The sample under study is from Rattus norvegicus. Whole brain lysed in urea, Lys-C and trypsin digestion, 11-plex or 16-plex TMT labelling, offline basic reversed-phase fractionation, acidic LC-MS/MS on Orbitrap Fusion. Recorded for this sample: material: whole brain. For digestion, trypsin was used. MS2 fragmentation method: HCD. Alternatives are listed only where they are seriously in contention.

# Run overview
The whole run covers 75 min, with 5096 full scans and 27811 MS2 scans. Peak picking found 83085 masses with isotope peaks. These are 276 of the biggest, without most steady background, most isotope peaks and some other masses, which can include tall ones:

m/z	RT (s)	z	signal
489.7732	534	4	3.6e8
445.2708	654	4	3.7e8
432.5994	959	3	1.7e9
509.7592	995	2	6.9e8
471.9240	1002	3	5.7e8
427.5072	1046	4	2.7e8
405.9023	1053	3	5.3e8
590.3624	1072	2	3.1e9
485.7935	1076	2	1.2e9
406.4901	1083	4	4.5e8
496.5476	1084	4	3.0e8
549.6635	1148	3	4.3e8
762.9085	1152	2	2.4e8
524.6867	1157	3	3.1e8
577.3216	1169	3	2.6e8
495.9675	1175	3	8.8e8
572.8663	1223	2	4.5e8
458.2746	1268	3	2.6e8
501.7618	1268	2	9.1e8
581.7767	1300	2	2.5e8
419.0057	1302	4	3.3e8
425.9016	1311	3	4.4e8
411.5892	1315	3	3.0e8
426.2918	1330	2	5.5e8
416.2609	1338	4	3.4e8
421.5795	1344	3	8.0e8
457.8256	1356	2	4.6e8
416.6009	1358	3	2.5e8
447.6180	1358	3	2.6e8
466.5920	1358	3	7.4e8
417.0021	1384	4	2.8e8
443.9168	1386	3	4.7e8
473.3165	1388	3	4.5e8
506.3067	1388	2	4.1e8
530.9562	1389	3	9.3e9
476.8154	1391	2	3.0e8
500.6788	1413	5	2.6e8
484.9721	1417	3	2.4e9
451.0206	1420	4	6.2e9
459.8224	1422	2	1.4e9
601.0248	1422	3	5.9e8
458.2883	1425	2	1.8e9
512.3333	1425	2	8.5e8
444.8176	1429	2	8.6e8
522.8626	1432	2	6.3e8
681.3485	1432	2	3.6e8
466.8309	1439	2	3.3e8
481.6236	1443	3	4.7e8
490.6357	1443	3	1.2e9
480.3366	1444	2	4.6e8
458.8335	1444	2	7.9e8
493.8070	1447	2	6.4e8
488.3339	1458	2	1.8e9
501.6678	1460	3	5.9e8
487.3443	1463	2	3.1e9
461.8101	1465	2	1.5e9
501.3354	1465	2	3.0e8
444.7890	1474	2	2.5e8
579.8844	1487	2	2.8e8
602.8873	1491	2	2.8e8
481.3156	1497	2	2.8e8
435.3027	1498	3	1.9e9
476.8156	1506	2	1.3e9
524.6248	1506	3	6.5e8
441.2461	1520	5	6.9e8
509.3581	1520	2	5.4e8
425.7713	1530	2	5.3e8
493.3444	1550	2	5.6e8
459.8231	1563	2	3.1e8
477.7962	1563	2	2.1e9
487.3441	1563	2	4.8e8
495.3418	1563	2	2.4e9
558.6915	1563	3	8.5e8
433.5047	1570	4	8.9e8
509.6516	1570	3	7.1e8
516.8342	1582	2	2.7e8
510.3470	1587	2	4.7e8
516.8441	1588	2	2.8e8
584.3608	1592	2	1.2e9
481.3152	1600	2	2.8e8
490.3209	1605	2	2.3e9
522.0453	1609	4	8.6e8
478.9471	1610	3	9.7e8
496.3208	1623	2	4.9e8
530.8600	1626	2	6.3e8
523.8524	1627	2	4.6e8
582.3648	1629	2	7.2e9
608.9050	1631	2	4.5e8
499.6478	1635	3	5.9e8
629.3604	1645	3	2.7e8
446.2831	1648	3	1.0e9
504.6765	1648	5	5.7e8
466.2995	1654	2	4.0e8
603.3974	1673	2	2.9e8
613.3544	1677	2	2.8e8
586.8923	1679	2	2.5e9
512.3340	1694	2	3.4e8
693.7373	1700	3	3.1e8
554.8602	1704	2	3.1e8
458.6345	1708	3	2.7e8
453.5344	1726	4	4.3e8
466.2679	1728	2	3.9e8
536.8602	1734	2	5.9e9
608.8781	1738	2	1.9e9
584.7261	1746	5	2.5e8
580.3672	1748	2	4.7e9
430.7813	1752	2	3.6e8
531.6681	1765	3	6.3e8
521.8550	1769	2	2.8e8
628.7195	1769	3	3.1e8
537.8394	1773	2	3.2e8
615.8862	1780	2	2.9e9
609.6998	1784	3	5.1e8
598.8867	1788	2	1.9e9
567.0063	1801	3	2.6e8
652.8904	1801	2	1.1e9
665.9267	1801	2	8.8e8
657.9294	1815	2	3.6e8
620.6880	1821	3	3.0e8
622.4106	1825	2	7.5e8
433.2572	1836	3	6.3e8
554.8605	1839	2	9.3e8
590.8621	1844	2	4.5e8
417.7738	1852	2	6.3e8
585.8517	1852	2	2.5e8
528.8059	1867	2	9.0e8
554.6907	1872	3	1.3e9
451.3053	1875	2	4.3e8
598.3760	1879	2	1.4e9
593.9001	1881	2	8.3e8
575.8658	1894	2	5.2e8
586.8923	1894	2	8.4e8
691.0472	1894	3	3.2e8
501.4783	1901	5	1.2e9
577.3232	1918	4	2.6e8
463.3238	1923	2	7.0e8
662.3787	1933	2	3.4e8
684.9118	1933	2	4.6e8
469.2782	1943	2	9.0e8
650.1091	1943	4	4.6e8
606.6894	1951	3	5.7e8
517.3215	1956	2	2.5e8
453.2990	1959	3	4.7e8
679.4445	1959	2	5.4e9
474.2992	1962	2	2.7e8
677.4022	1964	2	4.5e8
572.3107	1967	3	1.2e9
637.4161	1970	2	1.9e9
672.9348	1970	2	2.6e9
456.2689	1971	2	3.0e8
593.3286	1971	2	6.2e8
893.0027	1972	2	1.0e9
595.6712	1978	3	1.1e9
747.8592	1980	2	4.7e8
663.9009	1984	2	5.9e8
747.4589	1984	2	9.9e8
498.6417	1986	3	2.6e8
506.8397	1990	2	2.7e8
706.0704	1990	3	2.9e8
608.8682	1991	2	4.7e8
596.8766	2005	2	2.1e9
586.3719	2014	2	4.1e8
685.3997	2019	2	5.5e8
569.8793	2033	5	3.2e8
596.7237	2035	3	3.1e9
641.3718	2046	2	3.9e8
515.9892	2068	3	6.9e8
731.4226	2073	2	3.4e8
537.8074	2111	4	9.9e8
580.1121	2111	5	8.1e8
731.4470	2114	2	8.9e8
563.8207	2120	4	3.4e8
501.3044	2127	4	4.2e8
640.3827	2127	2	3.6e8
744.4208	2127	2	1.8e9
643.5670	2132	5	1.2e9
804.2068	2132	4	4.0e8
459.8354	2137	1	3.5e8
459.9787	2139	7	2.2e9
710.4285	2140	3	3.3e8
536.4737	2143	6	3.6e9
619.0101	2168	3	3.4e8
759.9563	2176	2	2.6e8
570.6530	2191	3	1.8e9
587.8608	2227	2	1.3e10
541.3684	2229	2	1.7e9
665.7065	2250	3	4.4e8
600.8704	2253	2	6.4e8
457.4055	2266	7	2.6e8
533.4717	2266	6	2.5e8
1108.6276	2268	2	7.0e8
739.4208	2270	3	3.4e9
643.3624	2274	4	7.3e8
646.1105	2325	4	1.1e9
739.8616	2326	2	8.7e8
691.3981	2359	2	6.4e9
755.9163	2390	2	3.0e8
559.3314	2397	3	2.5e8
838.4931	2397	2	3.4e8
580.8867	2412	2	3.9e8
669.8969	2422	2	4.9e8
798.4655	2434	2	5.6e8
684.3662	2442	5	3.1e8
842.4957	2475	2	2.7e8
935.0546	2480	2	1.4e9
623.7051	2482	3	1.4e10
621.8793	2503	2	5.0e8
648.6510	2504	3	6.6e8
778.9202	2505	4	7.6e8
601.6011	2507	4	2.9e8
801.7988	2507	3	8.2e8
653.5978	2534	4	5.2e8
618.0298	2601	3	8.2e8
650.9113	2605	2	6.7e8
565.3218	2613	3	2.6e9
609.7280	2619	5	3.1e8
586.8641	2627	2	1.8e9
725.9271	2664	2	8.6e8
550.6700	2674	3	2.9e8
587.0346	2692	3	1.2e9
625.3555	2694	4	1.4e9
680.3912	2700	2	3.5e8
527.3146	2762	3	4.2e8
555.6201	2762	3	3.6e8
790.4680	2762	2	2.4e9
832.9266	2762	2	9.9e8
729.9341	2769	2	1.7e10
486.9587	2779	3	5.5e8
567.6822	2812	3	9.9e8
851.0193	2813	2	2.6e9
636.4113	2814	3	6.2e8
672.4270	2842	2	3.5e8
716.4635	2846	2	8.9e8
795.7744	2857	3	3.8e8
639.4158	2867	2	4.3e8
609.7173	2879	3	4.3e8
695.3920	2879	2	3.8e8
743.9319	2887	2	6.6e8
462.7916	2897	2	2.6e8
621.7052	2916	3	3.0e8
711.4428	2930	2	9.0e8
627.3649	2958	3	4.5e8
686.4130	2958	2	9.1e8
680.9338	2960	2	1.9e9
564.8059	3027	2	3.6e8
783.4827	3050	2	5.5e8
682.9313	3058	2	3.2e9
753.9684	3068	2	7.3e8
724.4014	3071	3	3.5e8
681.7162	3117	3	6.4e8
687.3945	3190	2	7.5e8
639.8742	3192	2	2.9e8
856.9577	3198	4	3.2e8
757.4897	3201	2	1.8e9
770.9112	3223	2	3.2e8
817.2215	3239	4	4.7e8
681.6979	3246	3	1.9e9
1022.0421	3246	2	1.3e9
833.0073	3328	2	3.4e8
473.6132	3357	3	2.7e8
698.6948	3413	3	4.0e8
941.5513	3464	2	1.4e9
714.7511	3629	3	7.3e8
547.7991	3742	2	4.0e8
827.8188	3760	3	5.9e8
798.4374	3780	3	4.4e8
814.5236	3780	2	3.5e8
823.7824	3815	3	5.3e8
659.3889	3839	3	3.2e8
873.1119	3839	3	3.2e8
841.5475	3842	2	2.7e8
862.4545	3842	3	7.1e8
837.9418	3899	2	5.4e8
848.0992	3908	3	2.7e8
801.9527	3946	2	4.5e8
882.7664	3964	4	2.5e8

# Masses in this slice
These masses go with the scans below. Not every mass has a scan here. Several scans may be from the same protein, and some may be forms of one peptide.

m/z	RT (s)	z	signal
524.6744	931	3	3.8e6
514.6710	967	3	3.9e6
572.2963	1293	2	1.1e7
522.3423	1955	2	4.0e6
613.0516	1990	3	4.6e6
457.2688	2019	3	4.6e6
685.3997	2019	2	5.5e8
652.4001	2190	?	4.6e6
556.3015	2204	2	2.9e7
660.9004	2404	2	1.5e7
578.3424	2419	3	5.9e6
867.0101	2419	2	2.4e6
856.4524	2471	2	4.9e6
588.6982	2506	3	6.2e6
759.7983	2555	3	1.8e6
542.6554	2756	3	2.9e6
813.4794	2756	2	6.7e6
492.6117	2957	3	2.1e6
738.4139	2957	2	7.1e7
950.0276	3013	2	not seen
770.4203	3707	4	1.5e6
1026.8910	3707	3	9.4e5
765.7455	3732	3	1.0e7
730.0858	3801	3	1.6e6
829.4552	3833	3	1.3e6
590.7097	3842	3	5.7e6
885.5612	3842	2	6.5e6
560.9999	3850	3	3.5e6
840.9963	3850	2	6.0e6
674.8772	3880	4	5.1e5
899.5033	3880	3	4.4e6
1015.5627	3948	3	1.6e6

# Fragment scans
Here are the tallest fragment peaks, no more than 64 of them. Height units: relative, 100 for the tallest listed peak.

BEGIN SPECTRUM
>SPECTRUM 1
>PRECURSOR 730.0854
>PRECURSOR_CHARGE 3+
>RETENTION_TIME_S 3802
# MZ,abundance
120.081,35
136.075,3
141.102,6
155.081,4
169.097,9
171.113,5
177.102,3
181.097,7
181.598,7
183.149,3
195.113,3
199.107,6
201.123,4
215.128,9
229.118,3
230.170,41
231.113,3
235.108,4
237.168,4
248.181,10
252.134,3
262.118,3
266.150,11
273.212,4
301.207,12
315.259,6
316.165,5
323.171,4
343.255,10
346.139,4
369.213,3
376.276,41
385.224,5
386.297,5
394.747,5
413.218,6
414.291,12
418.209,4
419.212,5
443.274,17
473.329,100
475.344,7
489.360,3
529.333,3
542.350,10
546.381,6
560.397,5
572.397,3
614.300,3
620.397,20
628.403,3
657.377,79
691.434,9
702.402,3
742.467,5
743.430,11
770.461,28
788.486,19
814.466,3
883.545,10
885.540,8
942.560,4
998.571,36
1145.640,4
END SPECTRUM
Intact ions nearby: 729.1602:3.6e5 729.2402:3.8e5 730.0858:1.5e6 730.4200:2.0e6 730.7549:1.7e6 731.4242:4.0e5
Explained peaks:
- F immonium, 120.081
- internal PA-CO, 141.102
- internal GP, 155.081
- internal PA, 169.097
- internal PP, 195.113
- internal DI-CO, 201.123
- internal DI, 229.118
- cleaved tag, 230.170
- y2 2+, 237.168
- internal GPP, 252.134
- internal PPA, 266.150
- a1, 273.212
- b1, 301.207
- internal PAF, 316.165
- internal GPPA, 323.171
- y1, 376.276
- a2, 386.297
- y5 2+, 394.747
- internal PPAF, 413.218
- b2, 414.291
- y6 2+, 443.274
- y2, 473.329
- b3, 542.350
- y3, 620.397
- b4, 657.377
- y4, 691.434
- a5, 742.467
- b5, 770.461
- y5, 788.486
- b6, 883.545
- y6, 885.540
- y7, 942.560
- b7, 998.571
- b8, 1145.640
Putative peptide: [TMT6plex]-ALQDILDFTGPPAFPK[TMT6plex]
Confidence: 99%

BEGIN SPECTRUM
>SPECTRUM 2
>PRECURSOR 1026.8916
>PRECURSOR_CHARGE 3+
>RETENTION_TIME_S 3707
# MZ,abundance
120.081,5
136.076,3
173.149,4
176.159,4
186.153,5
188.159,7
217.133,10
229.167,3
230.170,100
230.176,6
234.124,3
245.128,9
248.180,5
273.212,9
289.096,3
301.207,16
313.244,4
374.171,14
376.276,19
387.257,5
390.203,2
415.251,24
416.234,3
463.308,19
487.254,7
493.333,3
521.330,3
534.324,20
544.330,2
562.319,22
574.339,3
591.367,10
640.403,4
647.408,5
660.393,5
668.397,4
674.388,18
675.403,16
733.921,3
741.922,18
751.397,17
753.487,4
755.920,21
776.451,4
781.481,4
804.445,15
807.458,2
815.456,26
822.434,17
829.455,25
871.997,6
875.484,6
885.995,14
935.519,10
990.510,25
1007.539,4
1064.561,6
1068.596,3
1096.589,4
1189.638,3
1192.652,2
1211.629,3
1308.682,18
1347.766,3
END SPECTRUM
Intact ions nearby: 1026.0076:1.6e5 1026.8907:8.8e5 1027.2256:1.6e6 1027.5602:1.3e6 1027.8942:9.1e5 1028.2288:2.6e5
Explained peaks:
- F immonium, 120.081
- Y immonium, 136.076
- internal PF-CO, 217.133
- cleaved tag, 230.170
- internal PF, 245.128
- a1, 273.212
- internal C[Carbamidomethyl]Q, 289.096
- b1, 301.207
- internal PFE, 374.171
- y1, 376.276
- a2, 387.257
- internal FIE, 390.203
- b2, 415.251
- y2, 463.308
- internal LPFE, 487.254
- internal K[TMT6plex]Y-CO, 493.333
- internal K[TMT6plex]Y, 521.330
- a3, 534.324
- internal ADK[TMT6plex], 544.330
- b3, 562.319
- y3-NH3, 574.339
- y3, 591.367
- a4, 647.408
- internal K[TMT6plex]YF, 668.397
- b8 2+, 674.388
- b4, 675.403
- y4, 751.397
- b9 2+, 755.920
- a5, 776.451
- internal K[TMT6plex]YFL, 781.481
- b5, 804.445
- y5, 822.434
- b10 2+, 829.455
- b6, 875.484
- b11 2+, 885.995
- y6, 935.519
- b7, 990.510
- y7, 1064.561
- y8, 1211.629
- y9, 1308.682
- b8, 1347.766
Putative peptide: [TMT6plex]-ANFIEADK[TMT6plex]YFLPFELAC[Carbamidomethyl]QSK[TMT6plex]
Confidence: 99%

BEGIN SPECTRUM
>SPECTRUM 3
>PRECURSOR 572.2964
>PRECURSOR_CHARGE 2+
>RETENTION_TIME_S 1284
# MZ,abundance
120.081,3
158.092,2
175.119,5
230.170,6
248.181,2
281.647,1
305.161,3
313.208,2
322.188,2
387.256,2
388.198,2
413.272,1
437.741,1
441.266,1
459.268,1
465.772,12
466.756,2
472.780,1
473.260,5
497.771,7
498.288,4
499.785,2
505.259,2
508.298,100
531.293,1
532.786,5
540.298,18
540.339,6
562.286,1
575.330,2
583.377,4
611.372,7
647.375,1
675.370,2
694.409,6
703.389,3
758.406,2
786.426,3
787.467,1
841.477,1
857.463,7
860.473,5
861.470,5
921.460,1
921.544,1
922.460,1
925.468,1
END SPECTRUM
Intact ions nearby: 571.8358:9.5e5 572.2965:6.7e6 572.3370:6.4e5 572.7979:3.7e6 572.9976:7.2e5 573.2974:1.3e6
Explained peaks:
- F immonium, 120.081
- y1-NH3, 158.092
- y1, 175.119
- cleaved tag, 230.170
- y2-NH3, 305.161
- y2, 322.188
- b2-CH4SO, 441.266
- b3-CH4SO, 498.288
- b2, 505.259
- parent-CH4SO 2+, 540.298
- b3, 562.286
- y5-CH4SO, 575.330
- b4-CH4SO, 611.372
- a4, 647.375
- b4, 675.370
- y6-CH4SO, 703.389
- b5-CH4SO, 758.406
Putative peptide: [TMT6plex]-M[Oxidation]QGLM[Oxidation]FR
Confidence: 90%

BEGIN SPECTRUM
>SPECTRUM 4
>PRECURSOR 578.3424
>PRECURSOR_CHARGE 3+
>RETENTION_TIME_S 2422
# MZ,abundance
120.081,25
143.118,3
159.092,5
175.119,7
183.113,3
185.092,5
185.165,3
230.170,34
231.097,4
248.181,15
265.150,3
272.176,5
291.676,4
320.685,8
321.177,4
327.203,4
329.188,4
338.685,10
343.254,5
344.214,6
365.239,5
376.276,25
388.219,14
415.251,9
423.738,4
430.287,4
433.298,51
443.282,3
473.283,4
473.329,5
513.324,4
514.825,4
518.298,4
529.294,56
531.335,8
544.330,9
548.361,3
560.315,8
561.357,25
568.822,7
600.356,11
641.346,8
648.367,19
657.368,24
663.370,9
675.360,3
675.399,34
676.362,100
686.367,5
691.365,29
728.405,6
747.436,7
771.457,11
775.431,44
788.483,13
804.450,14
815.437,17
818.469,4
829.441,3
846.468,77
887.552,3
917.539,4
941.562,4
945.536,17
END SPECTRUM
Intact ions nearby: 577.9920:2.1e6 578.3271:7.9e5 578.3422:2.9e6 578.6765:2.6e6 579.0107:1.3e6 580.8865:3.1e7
Explained peaks:
- F immonium, 120.081
- cleaved tag, 230.170
- internal VLN, 327.203
- b1, 344.214
- y1, 376.276
- b2, 415.251
- y2, 433.298
- b3, 529.294
- y3-NH3, 544.330
- y3, 561.357
- a4, 648.367
- y4, 675.399
- b4, 676.362
- a5, 747.436
- y5-NH3, 771.457
- b5, 775.431
- y5, 788.483
- a6, 818.469
- b6-NH3, 829.441
- b6, 846.468
- y6, 887.552
- a7, 917.539
- y7-NH3, 941.562
- b7, 945.536
Putative peptide: [TMT6plex]-NANFVAVLNQGK[TMT6plex]
Confidence: 99%

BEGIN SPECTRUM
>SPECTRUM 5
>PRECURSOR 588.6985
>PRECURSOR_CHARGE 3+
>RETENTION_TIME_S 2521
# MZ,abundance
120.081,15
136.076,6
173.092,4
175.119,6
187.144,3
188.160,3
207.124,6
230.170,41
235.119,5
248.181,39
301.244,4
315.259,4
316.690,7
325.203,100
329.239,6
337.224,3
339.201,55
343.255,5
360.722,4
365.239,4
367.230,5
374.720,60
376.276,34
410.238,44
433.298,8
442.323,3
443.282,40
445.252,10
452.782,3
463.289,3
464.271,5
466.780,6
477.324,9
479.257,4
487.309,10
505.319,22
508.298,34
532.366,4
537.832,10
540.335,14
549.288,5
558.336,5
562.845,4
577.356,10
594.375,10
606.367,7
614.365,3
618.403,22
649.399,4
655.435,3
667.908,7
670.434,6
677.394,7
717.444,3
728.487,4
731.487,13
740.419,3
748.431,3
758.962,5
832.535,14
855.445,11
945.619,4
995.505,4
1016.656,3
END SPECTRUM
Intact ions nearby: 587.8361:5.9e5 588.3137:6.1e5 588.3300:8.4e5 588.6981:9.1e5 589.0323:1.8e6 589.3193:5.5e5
Explained peaks:
- internal PH-CO, 207.124
- cleaved tag, 230.170
- internal PH, 235.119
- a1, 301.244
- b1, 329.239
- b4 2+, 339.201
- b5 2+, 374.720
- y1, 376.276
- b6 2+, 410.238
- b2, 443.282
- b7 2+, 466.780
- y2-H2O, 487.309
- y2, 505.319
- b8-H2O 2+, 508.298
- b3, 540.335
- y3, 618.403
- a4, 649.399
- b4, 677.394
- y4, 731.487
- b5, 748.431
- y5, 832.535
- y6, 945.619
- y7, 1016.656
Putative peptide: [TMT6plex]-VNPHAALTLLEK[TMT6plex]
Confidence: 99%

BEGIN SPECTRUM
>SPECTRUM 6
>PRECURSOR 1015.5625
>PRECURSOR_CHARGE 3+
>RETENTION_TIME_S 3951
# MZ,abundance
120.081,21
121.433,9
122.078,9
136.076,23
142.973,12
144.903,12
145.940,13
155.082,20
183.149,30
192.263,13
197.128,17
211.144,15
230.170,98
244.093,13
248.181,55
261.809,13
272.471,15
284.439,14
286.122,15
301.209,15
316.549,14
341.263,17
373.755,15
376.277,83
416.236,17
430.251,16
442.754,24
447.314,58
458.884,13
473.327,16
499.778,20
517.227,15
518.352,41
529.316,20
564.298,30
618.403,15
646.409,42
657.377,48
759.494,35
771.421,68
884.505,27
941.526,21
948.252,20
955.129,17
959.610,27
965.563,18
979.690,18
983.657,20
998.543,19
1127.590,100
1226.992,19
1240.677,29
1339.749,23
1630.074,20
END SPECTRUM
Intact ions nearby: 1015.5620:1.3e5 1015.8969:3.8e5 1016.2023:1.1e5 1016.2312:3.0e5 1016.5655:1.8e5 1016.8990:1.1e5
Explained peaks:
- cleaved tag, 230.170
- internal GGE, 244.093
- b1, 301.209
- y1, 376.277
- b2, 430.251
- y2, 447.314
- y3, 518.352
- b3, 529.316
- y4, 646.409
- b4, 657.377
- y5, 759.494
- b5, 771.421
- b6, 884.505
- b7, 941.526
- y7, 959.610
- b8, 998.543
- b9, 1127.590
- b10, 1240.677
- b11, 1339.749
Putative peptide: [TMT6plex]-AEVQNLGGELVVSGVDSAMSLIQAAK[TMT6plex]
Confidence: 99%

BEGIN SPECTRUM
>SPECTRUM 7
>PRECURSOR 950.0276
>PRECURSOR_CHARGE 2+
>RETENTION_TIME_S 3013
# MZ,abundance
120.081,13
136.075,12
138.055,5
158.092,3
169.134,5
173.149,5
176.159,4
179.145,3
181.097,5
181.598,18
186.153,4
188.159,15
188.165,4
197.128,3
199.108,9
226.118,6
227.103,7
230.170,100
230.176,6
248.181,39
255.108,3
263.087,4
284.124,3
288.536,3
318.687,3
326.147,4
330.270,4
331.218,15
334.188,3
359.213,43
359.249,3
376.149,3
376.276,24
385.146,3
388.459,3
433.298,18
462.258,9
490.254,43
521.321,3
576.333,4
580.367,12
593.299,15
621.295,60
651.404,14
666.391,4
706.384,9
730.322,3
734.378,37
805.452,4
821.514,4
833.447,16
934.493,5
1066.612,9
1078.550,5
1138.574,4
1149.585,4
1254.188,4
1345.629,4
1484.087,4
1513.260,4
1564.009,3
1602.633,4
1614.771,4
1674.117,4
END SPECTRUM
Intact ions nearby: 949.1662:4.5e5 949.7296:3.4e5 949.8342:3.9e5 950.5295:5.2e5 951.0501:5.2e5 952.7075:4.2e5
Explained peaks:
- F immonium, 120.081
- cleaved tag, 230.170
- internal MM, 263.087
- a1, 331.218
- b1, 359.213
- y1-NH3, 359.249
- y1, 376.276
- y2, 433.298
- a2, 462.258
- b2, 490.254
- y3, 580.367
- a3, 593.299
- b3, 621.295
- y4, 651.404
- a4, 706.384
- b4, 734.378
- a5, 805.452
- y6, 821.514
- b5, 833.447
- b6, 934.493
- y9, 1066.612
- b8, 1078.550
- b9, 1149.585
Putative peptide: [TMT6plex]-EMMLVTSGAVAFGK[TMT6plex]
Confidence: 99%

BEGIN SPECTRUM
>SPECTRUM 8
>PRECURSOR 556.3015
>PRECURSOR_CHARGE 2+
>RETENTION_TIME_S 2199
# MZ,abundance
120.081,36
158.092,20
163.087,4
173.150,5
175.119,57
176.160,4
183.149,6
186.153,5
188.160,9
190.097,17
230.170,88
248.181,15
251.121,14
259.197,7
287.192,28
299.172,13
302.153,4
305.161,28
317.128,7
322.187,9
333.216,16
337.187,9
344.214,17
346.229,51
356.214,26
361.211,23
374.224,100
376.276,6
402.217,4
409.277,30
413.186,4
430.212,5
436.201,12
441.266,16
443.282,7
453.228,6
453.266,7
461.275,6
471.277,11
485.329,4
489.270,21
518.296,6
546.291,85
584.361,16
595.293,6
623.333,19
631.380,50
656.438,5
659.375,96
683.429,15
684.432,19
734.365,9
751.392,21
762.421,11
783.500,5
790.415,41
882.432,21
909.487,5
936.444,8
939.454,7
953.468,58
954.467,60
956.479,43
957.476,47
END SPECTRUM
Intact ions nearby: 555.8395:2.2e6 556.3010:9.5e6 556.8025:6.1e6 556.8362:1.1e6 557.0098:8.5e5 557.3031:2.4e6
Explained peaks:
- F immonium, 120.081
- y1-NH3, 158.092
- y1, 175.119
- cleaved tag, 230.170
- internal QGL, 299.172
- internal GLM, 302.153
- y2-NH3, 305.161
- y2, 322.187
- a1, 333.216
- b1, 361.211
- internal QGLM, 430.212
- y3-NH3, 436.201
- y3, 453.228
- a2, 461.275
- b2, 489.270
- a3, 518.296
- b3, 546.291
- y5, 623.333
- a4, 631.380
- b4, 659.375
- y6-NH3, 734.365
- y6, 751.392
- a5, 762.421
- b5, 790.415
Putative peptide: [TMT6plex]-MQGLMFR
Confidence: 99%

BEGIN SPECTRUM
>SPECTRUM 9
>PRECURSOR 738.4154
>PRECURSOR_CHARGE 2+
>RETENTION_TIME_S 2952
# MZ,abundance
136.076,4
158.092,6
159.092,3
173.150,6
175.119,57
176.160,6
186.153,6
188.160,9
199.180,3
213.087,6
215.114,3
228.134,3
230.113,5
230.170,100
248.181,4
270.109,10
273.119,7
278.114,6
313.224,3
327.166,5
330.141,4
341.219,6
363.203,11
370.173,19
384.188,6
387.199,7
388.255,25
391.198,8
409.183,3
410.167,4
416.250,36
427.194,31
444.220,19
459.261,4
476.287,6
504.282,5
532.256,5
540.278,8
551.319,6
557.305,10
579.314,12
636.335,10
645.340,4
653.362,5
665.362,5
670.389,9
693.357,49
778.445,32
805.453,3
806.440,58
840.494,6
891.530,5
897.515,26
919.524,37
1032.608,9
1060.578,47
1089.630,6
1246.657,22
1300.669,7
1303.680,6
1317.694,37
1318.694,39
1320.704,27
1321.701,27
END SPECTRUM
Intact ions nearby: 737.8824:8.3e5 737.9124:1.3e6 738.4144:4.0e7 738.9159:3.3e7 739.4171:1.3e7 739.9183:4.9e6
Explained peaks:
- Y immonium, 136.076
- y1-NH3, 158.092
- W immonium, 159.092
- y1, 175.119
- internal PD, 213.087
- internal GGI, 228.134
- cleaved tag, 230.170
- internal GPD, 270.109
- y2-NH3, 273.119
- internal YGG, 278.114
- internal GGIL, 341.219
- y3-NH3, 370.173
- y3, 387.199
- a1, 388.255
- internal YGGI, 391.198
- b1, 416.250
- y4-NH3, 427.194
- y4, 444.220
- y5-NH3, 540.278
- a2, 551.319
- y5, 557.305
- b2, 579.314
- b3, 636.335
- y6-NH3, 653.362
- a4, 665.362
- y6, 670.389
- b4, 693.357
- a5, 778.445
- b5, 806.440
- y8, 840.494
- a6, 891.530
- y9, 897.515
- b6, 919.524
- b7, 1032.608
- y10, 1060.578
- b8, 1089.630
Putative peptide: [TMT6plex]-WYGGILLGPDR
Confidence: 99%

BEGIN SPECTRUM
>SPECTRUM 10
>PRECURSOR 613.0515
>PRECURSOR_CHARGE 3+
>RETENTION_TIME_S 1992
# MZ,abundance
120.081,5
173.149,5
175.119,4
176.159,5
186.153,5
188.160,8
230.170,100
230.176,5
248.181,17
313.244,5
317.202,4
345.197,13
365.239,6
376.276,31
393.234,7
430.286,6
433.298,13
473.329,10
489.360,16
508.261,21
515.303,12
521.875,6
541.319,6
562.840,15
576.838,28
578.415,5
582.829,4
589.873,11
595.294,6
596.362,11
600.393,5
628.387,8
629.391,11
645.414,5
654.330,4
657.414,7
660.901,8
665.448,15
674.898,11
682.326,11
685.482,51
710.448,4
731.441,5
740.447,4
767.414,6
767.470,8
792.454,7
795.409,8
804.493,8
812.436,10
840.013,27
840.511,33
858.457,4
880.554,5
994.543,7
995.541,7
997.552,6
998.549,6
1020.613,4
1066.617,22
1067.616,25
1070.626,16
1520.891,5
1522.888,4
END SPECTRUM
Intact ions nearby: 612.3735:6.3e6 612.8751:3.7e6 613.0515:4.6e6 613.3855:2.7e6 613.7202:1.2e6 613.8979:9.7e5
Explained peaks:
- cleaved tag, 230.170
- a1, 365.239
- y1, 376.276
- b1, 393.234
- y2, 489.360
- b2, 508.261
- y5 2+, 521.875
- b6 2+, 576.838
- y6 2+, 578.415
- b3, 595.294
- internal SSLK[TMT6plex], 645.414
- a4, 654.330
- y8 2+, 665.448
- b8 2+, 674.898
- b4, 682.326
- y4, 685.482
- b9 2+, 731.441
- a5, 767.414
- b5, 795.409
Putative peptide: [TMT6plex]-YDSSLK[TMT6plex]PVLK[TMT6plex]
Confidence: 99%

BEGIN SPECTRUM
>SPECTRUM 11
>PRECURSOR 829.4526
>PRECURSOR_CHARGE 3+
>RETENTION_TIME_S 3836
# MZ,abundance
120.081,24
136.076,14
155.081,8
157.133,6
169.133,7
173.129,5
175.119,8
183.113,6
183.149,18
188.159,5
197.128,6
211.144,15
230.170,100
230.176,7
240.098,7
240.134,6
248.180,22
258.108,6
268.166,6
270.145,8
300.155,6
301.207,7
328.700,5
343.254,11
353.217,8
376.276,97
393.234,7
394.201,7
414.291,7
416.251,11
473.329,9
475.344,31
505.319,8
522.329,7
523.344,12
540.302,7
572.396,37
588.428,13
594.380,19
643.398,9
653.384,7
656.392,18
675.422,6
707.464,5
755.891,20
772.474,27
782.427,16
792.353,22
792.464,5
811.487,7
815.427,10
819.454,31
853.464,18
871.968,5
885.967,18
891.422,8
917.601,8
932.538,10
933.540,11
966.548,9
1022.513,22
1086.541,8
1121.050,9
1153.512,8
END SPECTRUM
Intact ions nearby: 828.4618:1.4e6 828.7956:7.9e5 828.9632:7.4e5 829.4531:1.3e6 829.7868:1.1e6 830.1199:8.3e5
Explained peaks:
- F immonium, 120.081
- Y immonium, 136.076
- cleaved tag, 230.170
- y1, 376.276
- b1, 393.234
- y2, 523.344
- b2, 540.302
- y3, 594.380
- b3, 653.384
- y4, 707.464
- b4, 782.427
- b5, 853.464
- y6, 917.601
- b6, 966.548
Putative peptide: [TMT6plex]-YFLEALC[Carbamidomethyl]GQEEPLLAFK[TMT6plex]
Confidence: 99%

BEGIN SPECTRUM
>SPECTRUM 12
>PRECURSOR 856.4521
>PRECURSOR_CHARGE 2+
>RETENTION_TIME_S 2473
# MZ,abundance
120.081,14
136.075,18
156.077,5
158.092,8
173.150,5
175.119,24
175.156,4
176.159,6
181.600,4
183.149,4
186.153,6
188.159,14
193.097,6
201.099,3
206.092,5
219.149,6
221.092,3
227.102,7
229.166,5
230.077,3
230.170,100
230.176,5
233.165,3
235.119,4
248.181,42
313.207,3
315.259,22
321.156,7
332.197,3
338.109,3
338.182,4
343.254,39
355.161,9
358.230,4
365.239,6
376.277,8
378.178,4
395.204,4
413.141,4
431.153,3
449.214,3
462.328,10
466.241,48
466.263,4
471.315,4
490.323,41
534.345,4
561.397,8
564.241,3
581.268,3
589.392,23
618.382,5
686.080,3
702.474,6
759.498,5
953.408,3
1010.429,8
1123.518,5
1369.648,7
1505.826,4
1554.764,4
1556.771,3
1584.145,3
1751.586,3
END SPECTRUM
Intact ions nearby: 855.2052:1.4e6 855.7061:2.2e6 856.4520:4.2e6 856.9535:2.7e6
Explained peaks:
- F immonium, 120.081
- Y immonium, 136.075
- y1-NH3, 158.092
- y1, 175.119
- internal GY-CO, 193.097
- internal GY, 221.092
- internal ND, 230.077
- cleaved tag, 230.170
- a1, 315.259
- y2-NH3, 321.156
- y2, 338.182
- b1, 343.254
- y3-NH3, 378.178
- y3, 395.204
- internal SNND, 431.153
- y4-NH3, 449.214
- a2, 462.328
- y4, 466.241
- b2, 490.323
- a3, 561.397
- y5-NH3, 564.241
- y5, 581.268
- b3, 589.392
- b4, 702.474
- b5, 759.498
- y9, 953.408
- y10, 1010.429
- y11, 1123.518
- y13, 1369.648
Putative peptide: [TMT6plex]-LFVIGGSNNDAGYR
Confidence: 99%

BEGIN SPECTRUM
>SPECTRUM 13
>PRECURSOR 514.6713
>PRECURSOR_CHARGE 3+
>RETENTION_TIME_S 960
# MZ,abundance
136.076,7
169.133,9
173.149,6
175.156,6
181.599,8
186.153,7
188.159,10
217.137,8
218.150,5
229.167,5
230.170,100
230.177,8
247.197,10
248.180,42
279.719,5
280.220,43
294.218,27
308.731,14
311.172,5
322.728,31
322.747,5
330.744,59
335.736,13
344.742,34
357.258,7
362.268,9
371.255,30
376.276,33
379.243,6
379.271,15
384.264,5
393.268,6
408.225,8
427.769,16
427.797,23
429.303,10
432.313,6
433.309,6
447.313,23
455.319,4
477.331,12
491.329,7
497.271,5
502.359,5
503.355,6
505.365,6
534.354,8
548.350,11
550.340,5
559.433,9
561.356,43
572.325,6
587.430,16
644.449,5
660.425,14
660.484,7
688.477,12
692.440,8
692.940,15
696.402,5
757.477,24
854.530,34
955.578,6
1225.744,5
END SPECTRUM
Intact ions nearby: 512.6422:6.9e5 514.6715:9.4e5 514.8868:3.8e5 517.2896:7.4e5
Explained peaks:
- cleaved tag, 230.170
- b1 2+, 294.218
- internal PVN, 311.172
- b2-H2O 2+, 335.736
- b2 2+, 344.742
- y1, 376.276
- y5 2+, 379.243
- b3-H2O 2+, 384.264
- b3 2+, 393.268
- internal PPVN, 408.225
- y6 2+, 427.769
- y2-H2O, 429.303
- y2, 447.313
- b5 2+, 491.329
- b6 2+, 548.350
- a1, 559.433
- y3, 561.356
- b1, 587.430
- y4, 660.425
- a2, 660.484
- b2, 688.477
- y5, 757.477
- y6, 854.530
- y7, 955.578
Putative peptide: [TMT6plex]-K[TMT6plex]TPPVNAK[TMT6plex]
Confidence: 99%

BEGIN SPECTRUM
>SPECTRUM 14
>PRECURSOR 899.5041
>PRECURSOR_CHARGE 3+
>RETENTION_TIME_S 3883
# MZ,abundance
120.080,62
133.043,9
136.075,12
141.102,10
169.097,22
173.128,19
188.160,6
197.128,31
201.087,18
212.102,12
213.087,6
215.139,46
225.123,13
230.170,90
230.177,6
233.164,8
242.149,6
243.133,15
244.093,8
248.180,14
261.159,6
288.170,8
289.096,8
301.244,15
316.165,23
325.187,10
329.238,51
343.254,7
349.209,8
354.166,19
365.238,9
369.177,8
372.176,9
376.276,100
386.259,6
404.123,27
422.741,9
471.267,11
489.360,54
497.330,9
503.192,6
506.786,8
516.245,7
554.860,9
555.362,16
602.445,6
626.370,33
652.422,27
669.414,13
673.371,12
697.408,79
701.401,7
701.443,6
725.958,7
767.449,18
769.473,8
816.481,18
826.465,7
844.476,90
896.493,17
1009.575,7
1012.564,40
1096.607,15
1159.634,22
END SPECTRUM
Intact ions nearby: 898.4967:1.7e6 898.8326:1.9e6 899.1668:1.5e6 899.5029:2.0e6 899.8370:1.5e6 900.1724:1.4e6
Explained peaks:
- F immonium, 120.080
- Y immonium, 136.075
- internal PA-CO, 141.102
- internal PA, 169.097
- internal AE, 201.087
- internal LE-CO, 215.139
- internal LE-H2O, 225.123
- cleaved tag, 230.170
- internal FL-CO, 233.164
- internal LQ, 242.149
- internal LE, 243.133
- internal FL, 261.159
- a1, 301.244
- internal AFP, 316.165
- b1, 329.238
- internal PAEA, 369.177
- y1, 376.276
- y2, 489.360
- b3, 497.330
- internal PAEAF, 516.245
- b4, 626.370
- y3, 652.422
- a5, 669.414
- b5, 697.408
- y4, 767.449
- a6, 816.481
- b6-H2O, 826.465
- b6, 844.476
- y5, 896.493
- y6, 1009.575
- b8, 1012.564
- y7, 1096.607
- b9, 1159.634
Putative peptide: [TMT6plex]-VPAEAFPAFLQTVSLEDYLK[TMT6plex]
Confidence: 99%

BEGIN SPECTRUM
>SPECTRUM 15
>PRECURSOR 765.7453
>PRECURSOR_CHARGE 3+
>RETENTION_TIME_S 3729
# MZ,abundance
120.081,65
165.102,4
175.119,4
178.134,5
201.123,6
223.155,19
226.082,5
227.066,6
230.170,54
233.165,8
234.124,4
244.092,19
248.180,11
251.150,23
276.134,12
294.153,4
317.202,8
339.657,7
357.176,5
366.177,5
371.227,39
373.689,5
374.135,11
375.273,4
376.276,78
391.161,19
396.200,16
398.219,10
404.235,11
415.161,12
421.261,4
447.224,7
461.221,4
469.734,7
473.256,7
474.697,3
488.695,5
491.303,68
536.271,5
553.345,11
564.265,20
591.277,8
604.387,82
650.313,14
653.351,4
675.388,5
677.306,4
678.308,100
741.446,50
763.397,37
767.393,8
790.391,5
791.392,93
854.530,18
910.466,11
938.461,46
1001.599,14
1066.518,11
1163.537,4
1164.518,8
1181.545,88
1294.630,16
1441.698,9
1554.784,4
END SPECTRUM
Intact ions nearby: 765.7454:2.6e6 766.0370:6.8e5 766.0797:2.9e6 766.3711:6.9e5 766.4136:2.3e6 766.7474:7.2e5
Explained peaks:
- F immonium, 120.081
- internal LH-CO, 223.155
- cleaved tag, 230.170
- internal QD, 244.092
- internal LH, 251.150
- internal FQ, 276.134
- b1, 317.202
- internal QDI, 357.176
- internal HLD, 366.177
- y4 2+, 371.227
- y1, 376.276
- internal FQD, 391.161
- internal FLH, 398.219
- b2, 404.235
- y2, 491.303
- a3, 536.271
- b3, 564.265
- y3, 604.387
- a4, 650.313
- b4, 678.308
- y4, 741.446
- a5, 763.397
- b5, 791.392
- y5, 854.530
- a6, 910.466
- b6, 938.461
- y6, 1001.599
- b7, 1066.518
- b8-H2O, 1163.537
- b8-NH3, 1164.518
- b8, 1181.545
- b9, 1294.630
- b10, 1441.698
- b11, 1554.784
Putative peptide: [TMT6plex]-SSC[Carbamidomethyl]NLFQDIFLHLDK[TMT6plex]
Confidence: 99%

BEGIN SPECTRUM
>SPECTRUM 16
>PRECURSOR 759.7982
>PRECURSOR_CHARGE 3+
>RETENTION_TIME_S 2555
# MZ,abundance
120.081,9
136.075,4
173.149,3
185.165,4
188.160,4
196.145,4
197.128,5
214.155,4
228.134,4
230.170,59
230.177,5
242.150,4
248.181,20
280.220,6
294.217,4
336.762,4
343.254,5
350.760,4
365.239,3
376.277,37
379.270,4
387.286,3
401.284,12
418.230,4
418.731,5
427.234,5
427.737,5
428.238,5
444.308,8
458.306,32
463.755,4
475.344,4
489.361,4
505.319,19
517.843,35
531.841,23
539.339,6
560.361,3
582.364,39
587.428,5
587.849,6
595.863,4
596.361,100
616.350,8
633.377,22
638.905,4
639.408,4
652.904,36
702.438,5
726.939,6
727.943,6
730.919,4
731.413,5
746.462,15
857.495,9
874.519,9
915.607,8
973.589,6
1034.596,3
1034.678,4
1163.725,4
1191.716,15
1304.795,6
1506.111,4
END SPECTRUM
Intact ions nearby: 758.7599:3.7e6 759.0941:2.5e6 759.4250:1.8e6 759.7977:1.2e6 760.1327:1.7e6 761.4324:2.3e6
Explained peaks:
- F immonium, 120.081
- internal QL-CO, 214.155
- internal VQ, 228.134
- cleaved tag, 230.170
- internal QL, 242.150
- b1 2+, 294.217
- b2 2+, 350.760
- y1, 376.277
- b3 2+, 401.284
- b4 2+, 458.306
- y2, 505.319
- b5 2+, 531.841
- b1, 587.428
- b6-NH3 2+, 587.849
- b6 2+, 596.361
- y3-NH3, 616.350
- y3, 633.377
- b7 2+, 652.904
- b8 2+, 702.438
- y4, 746.462
- y5-NH3, 857.495
- y5, 874.519
- b4, 915.607
- y6, 973.589
- a6, 1163.725
- b6, 1191.716
- b7, 1304.795
Putative peptide: [TMT6plex]-K[TMT6plex]ITNFELVQLQEK[TMT6plex]
Confidence: 99%

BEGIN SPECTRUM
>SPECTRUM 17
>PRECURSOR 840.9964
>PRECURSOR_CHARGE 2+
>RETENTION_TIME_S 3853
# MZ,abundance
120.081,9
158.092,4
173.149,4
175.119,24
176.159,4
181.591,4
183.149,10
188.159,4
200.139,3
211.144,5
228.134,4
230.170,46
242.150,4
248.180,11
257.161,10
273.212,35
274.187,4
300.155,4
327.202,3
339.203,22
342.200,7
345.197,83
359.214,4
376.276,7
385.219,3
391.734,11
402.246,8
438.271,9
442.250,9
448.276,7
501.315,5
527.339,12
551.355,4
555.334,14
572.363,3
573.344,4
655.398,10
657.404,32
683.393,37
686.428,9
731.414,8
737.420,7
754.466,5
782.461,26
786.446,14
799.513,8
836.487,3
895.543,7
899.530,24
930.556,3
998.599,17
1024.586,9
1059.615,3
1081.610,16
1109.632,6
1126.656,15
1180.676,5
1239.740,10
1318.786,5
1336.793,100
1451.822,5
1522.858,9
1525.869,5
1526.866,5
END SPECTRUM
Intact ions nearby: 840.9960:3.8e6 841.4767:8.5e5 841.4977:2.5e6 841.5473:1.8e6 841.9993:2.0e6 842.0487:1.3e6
Explained peaks:
- y1-NH3, 158.092
- y1, 175.119
- internal PL-CO, 183.149
- internal QV-CO, 200.139
- internal PL, 211.144
- internal QV, 228.134
- cleaved tag, 230.170
- internal LQ, 242.150
- y2-NH3, 257.161
- y2, 274.187
- internal LEG, 300.155
- internal VVGA, 327.202
- internal PLQ, 339.203
- internal VLE, 342.200
- b1, 345.197
- y4-NH3, 385.219
- y4, 402.246
- internal PLQV, 438.271
- b2, 442.250
- y5, 501.315
- a3, 527.339
- internal PLQVL, 551.355
- b3, 555.334
- a4, 655.398
- y7, 657.404
- b4, 683.393
- a5, 754.466
- b5, 782.461
- y8, 786.446
- b6, 895.543
- y9, 899.530
- y10, 998.599
- b7, 1024.586
- b8, 1081.610
- y11-NH3, 1109.632
- y11, 1126.656
- b9, 1180.676
- y12, 1239.740
- y13-H2O, 1318.786
Putative peptide: [TMT6plex]-DPLQVLEGVVGAVR
Confidence: 99%
Probable co-eluting peptide: [TMT6plex]-EITLLMQTLNTLSTPEEK[TMT6plex], charge 3, m/z 840.47; its peaks: y1 376.276, b3 573.344, b4 686.428, y4 731.414, b5 799.513, b6 930.556

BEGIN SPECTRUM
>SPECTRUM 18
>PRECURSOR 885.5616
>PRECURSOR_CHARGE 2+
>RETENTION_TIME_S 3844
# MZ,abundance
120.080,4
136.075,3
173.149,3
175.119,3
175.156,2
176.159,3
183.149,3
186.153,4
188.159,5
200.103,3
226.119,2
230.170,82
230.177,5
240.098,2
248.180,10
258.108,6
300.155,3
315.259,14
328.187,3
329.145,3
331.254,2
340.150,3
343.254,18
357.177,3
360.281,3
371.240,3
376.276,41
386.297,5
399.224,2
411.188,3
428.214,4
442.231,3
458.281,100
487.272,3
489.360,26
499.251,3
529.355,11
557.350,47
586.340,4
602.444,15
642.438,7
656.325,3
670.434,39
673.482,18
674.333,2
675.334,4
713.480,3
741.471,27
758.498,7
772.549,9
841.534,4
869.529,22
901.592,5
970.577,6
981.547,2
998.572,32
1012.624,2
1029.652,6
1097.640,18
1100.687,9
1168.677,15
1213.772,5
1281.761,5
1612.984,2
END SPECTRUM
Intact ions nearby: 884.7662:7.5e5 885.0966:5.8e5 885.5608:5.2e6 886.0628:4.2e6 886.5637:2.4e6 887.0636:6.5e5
Explained peaks:
- internal AQ, 200.103
- cleaved tag, 230.170
- internal QE-H2O, 240.098
- internal QE, 258.108
- internal EVA, 300.155
- a1, 315.259
- internal DVL, 328.187
- internal AQE, 329.145
- b1, 343.254
- internal QEV, 357.177
- y1, 376.276
- internal DVLA, 399.224
- internal AQEV, 428.214
- internal LAQE, 442.231
- b2, 458.281
- y2, 489.360
- a3, 529.355
- b3, 557.350
- y3, 602.444
- a4, 642.438
- b4, 670.434
- y4, 673.482
- a5, 713.480
- b5, 741.471
- y5, 772.549
- a6, 841.534
- b6, 869.529
- y6, 901.592
- a7, 970.577
- b7-NH3, 981.547
- b7, 998.572
- y7-NH3, 1012.624
- y7, 1029.652
- b8, 1097.640
- y8, 1100.687
- b9, 1168.677
- y9, 1213.772
- b10, 1281.761
Putative peptide: [TMT6plex]-LDVLAQEVALLK[TMT6plex]
Confidence: 99%

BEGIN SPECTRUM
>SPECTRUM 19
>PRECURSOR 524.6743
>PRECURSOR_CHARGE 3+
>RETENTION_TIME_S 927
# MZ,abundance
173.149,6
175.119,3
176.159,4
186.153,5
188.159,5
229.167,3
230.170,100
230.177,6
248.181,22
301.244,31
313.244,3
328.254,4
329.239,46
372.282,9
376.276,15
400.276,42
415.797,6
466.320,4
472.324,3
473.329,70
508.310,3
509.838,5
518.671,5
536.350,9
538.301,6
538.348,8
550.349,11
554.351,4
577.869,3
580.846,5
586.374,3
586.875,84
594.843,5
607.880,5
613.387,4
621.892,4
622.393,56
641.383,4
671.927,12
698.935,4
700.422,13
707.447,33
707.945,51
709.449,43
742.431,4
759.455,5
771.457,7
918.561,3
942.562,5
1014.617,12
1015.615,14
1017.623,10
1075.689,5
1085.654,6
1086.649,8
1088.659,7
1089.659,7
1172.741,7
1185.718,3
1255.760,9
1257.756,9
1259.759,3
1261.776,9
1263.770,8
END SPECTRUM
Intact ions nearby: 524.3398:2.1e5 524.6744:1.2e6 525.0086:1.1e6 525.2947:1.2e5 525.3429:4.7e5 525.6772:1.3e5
Explained peaks:
- cleaved tag, 230.170
- a1, 301.244
- b1, 329.239
- a2, 372.282
- y1, 376.276
- b2, 400.276
- y3 2+, 415.797
- y4 2+, 466.320
- y2, 473.329
- y5 2+, 509.838
- parent-H2O 3+, 518.671
- y6 2+, 538.348
- b7 2+, 550.349
- b4, 554.351
- y7-H2O 2+, 577.869
- y7 2+, 586.875
- y8-H2O 2+, 613.387
- y8 2+, 622.393
- b5, 641.383
- internal PGSTK[TMT6plex], 700.422
- b6, 742.431
- y6, 1075.689
- y7, 1172.741
Putative peptide: [TMT6plex]-VAPGSTK[TMT6plex]PK[TMT6plex]
Confidence: 99%

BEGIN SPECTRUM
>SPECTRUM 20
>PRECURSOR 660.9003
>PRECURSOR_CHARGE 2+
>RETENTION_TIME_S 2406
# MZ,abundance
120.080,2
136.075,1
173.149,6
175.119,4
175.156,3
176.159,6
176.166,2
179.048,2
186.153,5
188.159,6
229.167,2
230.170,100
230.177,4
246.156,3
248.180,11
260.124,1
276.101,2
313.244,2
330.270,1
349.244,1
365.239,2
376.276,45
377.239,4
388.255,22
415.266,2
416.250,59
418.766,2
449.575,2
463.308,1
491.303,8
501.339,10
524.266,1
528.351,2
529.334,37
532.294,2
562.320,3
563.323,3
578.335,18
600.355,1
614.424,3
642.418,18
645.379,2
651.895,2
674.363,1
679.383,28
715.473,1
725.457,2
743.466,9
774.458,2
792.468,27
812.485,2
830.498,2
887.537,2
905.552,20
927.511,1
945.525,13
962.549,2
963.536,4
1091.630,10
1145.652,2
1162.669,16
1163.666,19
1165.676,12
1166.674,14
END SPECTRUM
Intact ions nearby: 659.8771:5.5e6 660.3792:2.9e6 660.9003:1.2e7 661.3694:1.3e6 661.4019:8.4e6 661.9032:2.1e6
Explained peaks:
- cleaved tag, 230.170
- y1, 376.276
- a1, 388.255
- b1, 416.250
- y2, 491.303
- a2, 501.339
- b2, 529.334
- y3, 578.335
- a3, 614.424
- b3, 642.418
- parent-H2O 2+, 651.895
- y4, 679.383
- a4, 715.473
- b4-H2O, 725.457
- b4, 743.466
- y5-H2O, 774.458
- y5, 792.468
- b5-H2O, 812.485
- b5, 830.498
- y6-H2O, 887.537
- y6, 905.552
- b6-H2O, 927.511
- b6, 945.525
Putative peptide: [TMT6plex]-WILTSDK[TMT6plex]
Confidence: 99%

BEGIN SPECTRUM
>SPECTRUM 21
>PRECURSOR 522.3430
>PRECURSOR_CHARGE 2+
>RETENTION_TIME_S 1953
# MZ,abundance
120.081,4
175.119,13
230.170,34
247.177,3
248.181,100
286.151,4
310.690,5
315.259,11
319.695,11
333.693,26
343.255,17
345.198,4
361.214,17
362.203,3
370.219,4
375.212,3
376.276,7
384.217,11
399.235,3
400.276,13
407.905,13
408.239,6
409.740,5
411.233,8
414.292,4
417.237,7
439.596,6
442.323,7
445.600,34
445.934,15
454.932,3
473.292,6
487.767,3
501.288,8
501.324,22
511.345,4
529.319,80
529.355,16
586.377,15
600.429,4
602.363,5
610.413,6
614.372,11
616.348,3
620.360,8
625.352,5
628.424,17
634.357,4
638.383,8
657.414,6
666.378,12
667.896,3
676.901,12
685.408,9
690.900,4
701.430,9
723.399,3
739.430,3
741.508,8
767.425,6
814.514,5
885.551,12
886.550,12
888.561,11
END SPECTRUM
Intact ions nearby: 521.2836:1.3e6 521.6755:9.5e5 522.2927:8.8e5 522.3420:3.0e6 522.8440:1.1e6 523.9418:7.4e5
Explained peaks:
- y1, 175.119
- cleaved tag, 230.170
- y2-NH3, 286.151
- a1, 315.259
- b1, 343.255
- y3-NH3, 399.235
- b2, 442.323
- b3-H2O, 511.345
- b3, 529.355
- a4, 600.429
- y5, 602.363
- b4-H2O, 610.413
- b4, 628.424
- y6, 701.430
- b5, 741.508
Putative peptide: [TMT6plex]-LVSVLQR
Confidence: 98%

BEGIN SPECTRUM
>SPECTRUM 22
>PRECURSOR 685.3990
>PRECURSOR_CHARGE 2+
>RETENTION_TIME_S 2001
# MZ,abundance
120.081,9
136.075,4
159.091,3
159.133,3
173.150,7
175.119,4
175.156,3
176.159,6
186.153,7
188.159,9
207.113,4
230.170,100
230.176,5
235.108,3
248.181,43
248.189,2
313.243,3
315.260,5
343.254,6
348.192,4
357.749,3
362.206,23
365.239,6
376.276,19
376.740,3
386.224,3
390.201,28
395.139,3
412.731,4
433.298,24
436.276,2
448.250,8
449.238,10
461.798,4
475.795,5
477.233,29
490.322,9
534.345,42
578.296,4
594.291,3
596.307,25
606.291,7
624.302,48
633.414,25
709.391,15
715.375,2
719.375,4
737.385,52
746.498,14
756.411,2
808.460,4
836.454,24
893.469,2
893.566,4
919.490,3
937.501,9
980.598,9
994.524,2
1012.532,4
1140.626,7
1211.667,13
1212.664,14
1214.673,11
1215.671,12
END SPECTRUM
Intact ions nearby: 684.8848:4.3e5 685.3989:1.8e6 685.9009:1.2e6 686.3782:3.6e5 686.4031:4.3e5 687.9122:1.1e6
Explained peaks:
- F immonium, 120.081
- internal SF-CO, 207.113
- cleaved tag, 230.170
- internal SF, 235.108
- internal SFL, 348.192
- a1, 362.206
- y5-NH3 2+, 365.239
- y1, 376.276
- b1, 390.201
- y2, 433.298
- a2, 449.238
- b2, 477.233
- y3, 534.345
- a3, 596.307
- b3-H2O, 606.291
- b3, 624.302
- y4, 633.414
- a4, 709.391
- b4-H2O, 719.375
- b4, 737.385
- y5, 746.498
- a5, 808.460
- b5, 836.454
- y6, 893.566
- b6-H2O, 919.490
- b6, 937.501
- y7, 980.598
- b7, 994.524
Putative peptide: [TMT6plex]-C[Carbamidomethyl]SFLVTGK[TMT6plex]
Confidence: 99%

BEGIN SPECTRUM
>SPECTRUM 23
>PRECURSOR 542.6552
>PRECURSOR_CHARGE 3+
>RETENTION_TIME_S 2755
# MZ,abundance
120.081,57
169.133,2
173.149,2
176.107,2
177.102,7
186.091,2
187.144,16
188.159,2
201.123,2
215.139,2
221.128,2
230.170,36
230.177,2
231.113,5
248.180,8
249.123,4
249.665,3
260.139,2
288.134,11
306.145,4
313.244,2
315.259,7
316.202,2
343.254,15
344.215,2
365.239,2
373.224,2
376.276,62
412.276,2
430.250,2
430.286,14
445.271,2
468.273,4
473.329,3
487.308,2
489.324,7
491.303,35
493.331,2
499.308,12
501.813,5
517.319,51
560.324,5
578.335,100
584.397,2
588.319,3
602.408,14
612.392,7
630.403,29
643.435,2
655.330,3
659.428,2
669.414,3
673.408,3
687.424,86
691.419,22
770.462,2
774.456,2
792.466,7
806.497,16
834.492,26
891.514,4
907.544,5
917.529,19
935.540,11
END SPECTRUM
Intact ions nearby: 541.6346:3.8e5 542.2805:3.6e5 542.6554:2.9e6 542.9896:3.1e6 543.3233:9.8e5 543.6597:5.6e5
Explained peaks:
- F immonium, 120.081
- internal TL-CO, 187.144
- internal SI, 201.123
- internal TL, 215.139
- internal FT-CO, 221.128
- cleaved tag, 230.170
- internal FT-H2O, 231.113
- internal FT, 249.123
- internal GFT-H2O, 288.134
- internal GFT, 306.145
- a1, 315.259
- b1, 343.254
- y1, 376.276
- b2-H2O, 412.276
- b2, 430.286
- a3, 489.324
- y2, 491.303
- b3-H2O, 499.308
- b3, 517.319
- y3-H2O, 560.324
- y3, 578.335
- a4, 602.408
- b4-H2O, 612.392
- b4, 630.403
- a5, 659.428
- b5-H2O, 669.414
- y4-H2O, 673.408
- b5, 687.424
- y4, 691.419
- y5-H2O, 774.456
- y5, 792.466
- a6, 806.497
- b6, 834.492
- a7, 907.544
- b7-H2O, 917.529
- b7, 935.540
Putative peptide: [TMT6plex]-ISSIGFTLSDK[TMT6plex]
Confidence: 99%

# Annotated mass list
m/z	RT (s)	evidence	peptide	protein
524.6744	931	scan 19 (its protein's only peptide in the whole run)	[TMT6plex]-VAPGSTK[TMT6plex]PK[TMT6plex]	Scaf1 (rests on one peptide)
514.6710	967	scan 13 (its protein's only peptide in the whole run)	[TMT6plex]-K[TMT6plex]TPPVNAK[TMT6plex]	Cracd (rests on one peptide)
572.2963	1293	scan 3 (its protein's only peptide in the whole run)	[TMT6plex]-M[Oxidation]QGLM[Oxidation]FR	Fam136a (rests on one peptide)
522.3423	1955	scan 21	[TMT6plex]-LVSVLQR	Epg5
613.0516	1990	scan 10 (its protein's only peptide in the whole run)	[TMT6plex]-YDSSLK[TMT6plex]PVLK[TMT6plex]	Abcc8 (rests on one peptide)
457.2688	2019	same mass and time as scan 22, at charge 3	[TMT6plex]-C[Carbamidomethyl]SFLVTGK[TMT6plex]	Mdga2
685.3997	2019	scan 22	[TMT6plex]-C[Carbamidomethyl]SFLVTGK[TMT6plex]	Mdga2
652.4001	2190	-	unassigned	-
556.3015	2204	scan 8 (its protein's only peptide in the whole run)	[TMT6plex]-MQGLMFR	Fam136a (rests on one peptide)
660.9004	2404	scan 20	[TMT6plex]-WILTSDK[TMT6plex]	Ndufaf1
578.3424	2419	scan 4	[TMT6plex]-NANFVAVLNQGK[TMT6plex]	Abcb10
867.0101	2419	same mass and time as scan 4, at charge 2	[TMT6plex]-NANFVAVLNQGK[TMT6plex]	Abcb10
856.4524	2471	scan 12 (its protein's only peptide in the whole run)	[TMT6plex]-LFVIGGSNNDAGYR	Klhl22 (rests on one peptide)
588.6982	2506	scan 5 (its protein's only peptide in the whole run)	[TMT6plex]-VNPHAALTLLEK[TMT6plex]	Exoc6 (rests on one peptide)
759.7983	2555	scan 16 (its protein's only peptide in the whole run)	[TMT6plex]-K[TMT6plex]ITNFELVQLQEK[TMT6plex]	Ric3 (rests on one peptide)
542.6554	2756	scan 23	[TMT6plex]-ISSIGFTLSDK[TMT6plex]	Ndufaf1
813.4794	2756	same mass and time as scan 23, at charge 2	[TMT6plex]-ISSIGFTLSDK[TMT6plex]	Ndufaf1
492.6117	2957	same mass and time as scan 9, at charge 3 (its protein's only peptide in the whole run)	[TMT6plex]-WYGGILLGPDR	Impact (rests on one peptide)
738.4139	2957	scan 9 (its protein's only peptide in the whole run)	[TMT6plex]-WYGGILLGPDR	Impact (rests on one peptide)
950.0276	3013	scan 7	[TMT6plex]-EMMLVTSGAVAFGK[TMT6plex]	Aldh18a1
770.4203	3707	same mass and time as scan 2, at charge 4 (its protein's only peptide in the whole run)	[TMT6plex]-ANFIEADK[TMT6plex]YFLPFELAC[Carbamidomethyl]QSK[TMT6plex]	Arfgef2 (rests on one peptide)
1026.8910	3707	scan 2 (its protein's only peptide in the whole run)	[TMT6plex]-ANFIEADK[TMT6plex]YFLPFELAC[Carbamidomethyl]QSK[TMT6plex]	Arfgef2 (rests on one peptide)
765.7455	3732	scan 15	[TMT6plex]-SSC[Carbamidomethyl]NLFQDIFLHLDK[TMT6plex]	Minpp1
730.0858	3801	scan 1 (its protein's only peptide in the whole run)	[TMT6plex]-ALQDILDFTGPPAFPK[TMT6plex]	Map7d2 (rests on one peptide)
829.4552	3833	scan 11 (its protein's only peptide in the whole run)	[TMT6plex]-YFLEALC[Carbamidomethyl]GQEEPLLAFK[TMT6plex]	Smg6 (rests on one peptide)
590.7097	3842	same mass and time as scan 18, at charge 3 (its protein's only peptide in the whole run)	[TMT6plex]-LDVLAQEVALLK[TMT6plex]	Exosc7 (rests on one peptide)
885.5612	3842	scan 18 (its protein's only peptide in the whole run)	[TMT6plex]-LDVLAQEVALLK[TMT6plex]	Exosc7 (rests on one peptide)
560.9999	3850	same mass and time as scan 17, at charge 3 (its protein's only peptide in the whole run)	[TMT6plex]-DPLQVLEGVVGAVR	Nbas (rests on one peptide)
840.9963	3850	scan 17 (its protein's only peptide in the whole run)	[TMT6plex]-DPLQVLEGVVGAVR	Nbas (rests on one peptide)
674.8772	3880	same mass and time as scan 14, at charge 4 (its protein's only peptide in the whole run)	[TMT6plex]-VPAEAFPAFLQTVSLEDYLK[TMT6plex]	Ndufaf6 (rests on one peptide)
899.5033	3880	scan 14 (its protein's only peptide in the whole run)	[TMT6plex]-VPAEAFPAFLQTVSLEDYLK[TMT6plex]	Ndufaf6 (rests on one peptide)
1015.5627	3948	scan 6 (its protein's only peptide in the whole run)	[TMT6plex]-AEVQNLGGELVVSGVDSAMSLIQAAK[TMT6plex]	Ctnna1 (rests on one peptide)

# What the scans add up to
- Scans 20 and 23: 2 peptides of Complex I intermediate-associated protein 30, mitochondrial (Ndufaf1, A6HPG9). These scans cover residues 137-143 and 280-290 of its 328 residues.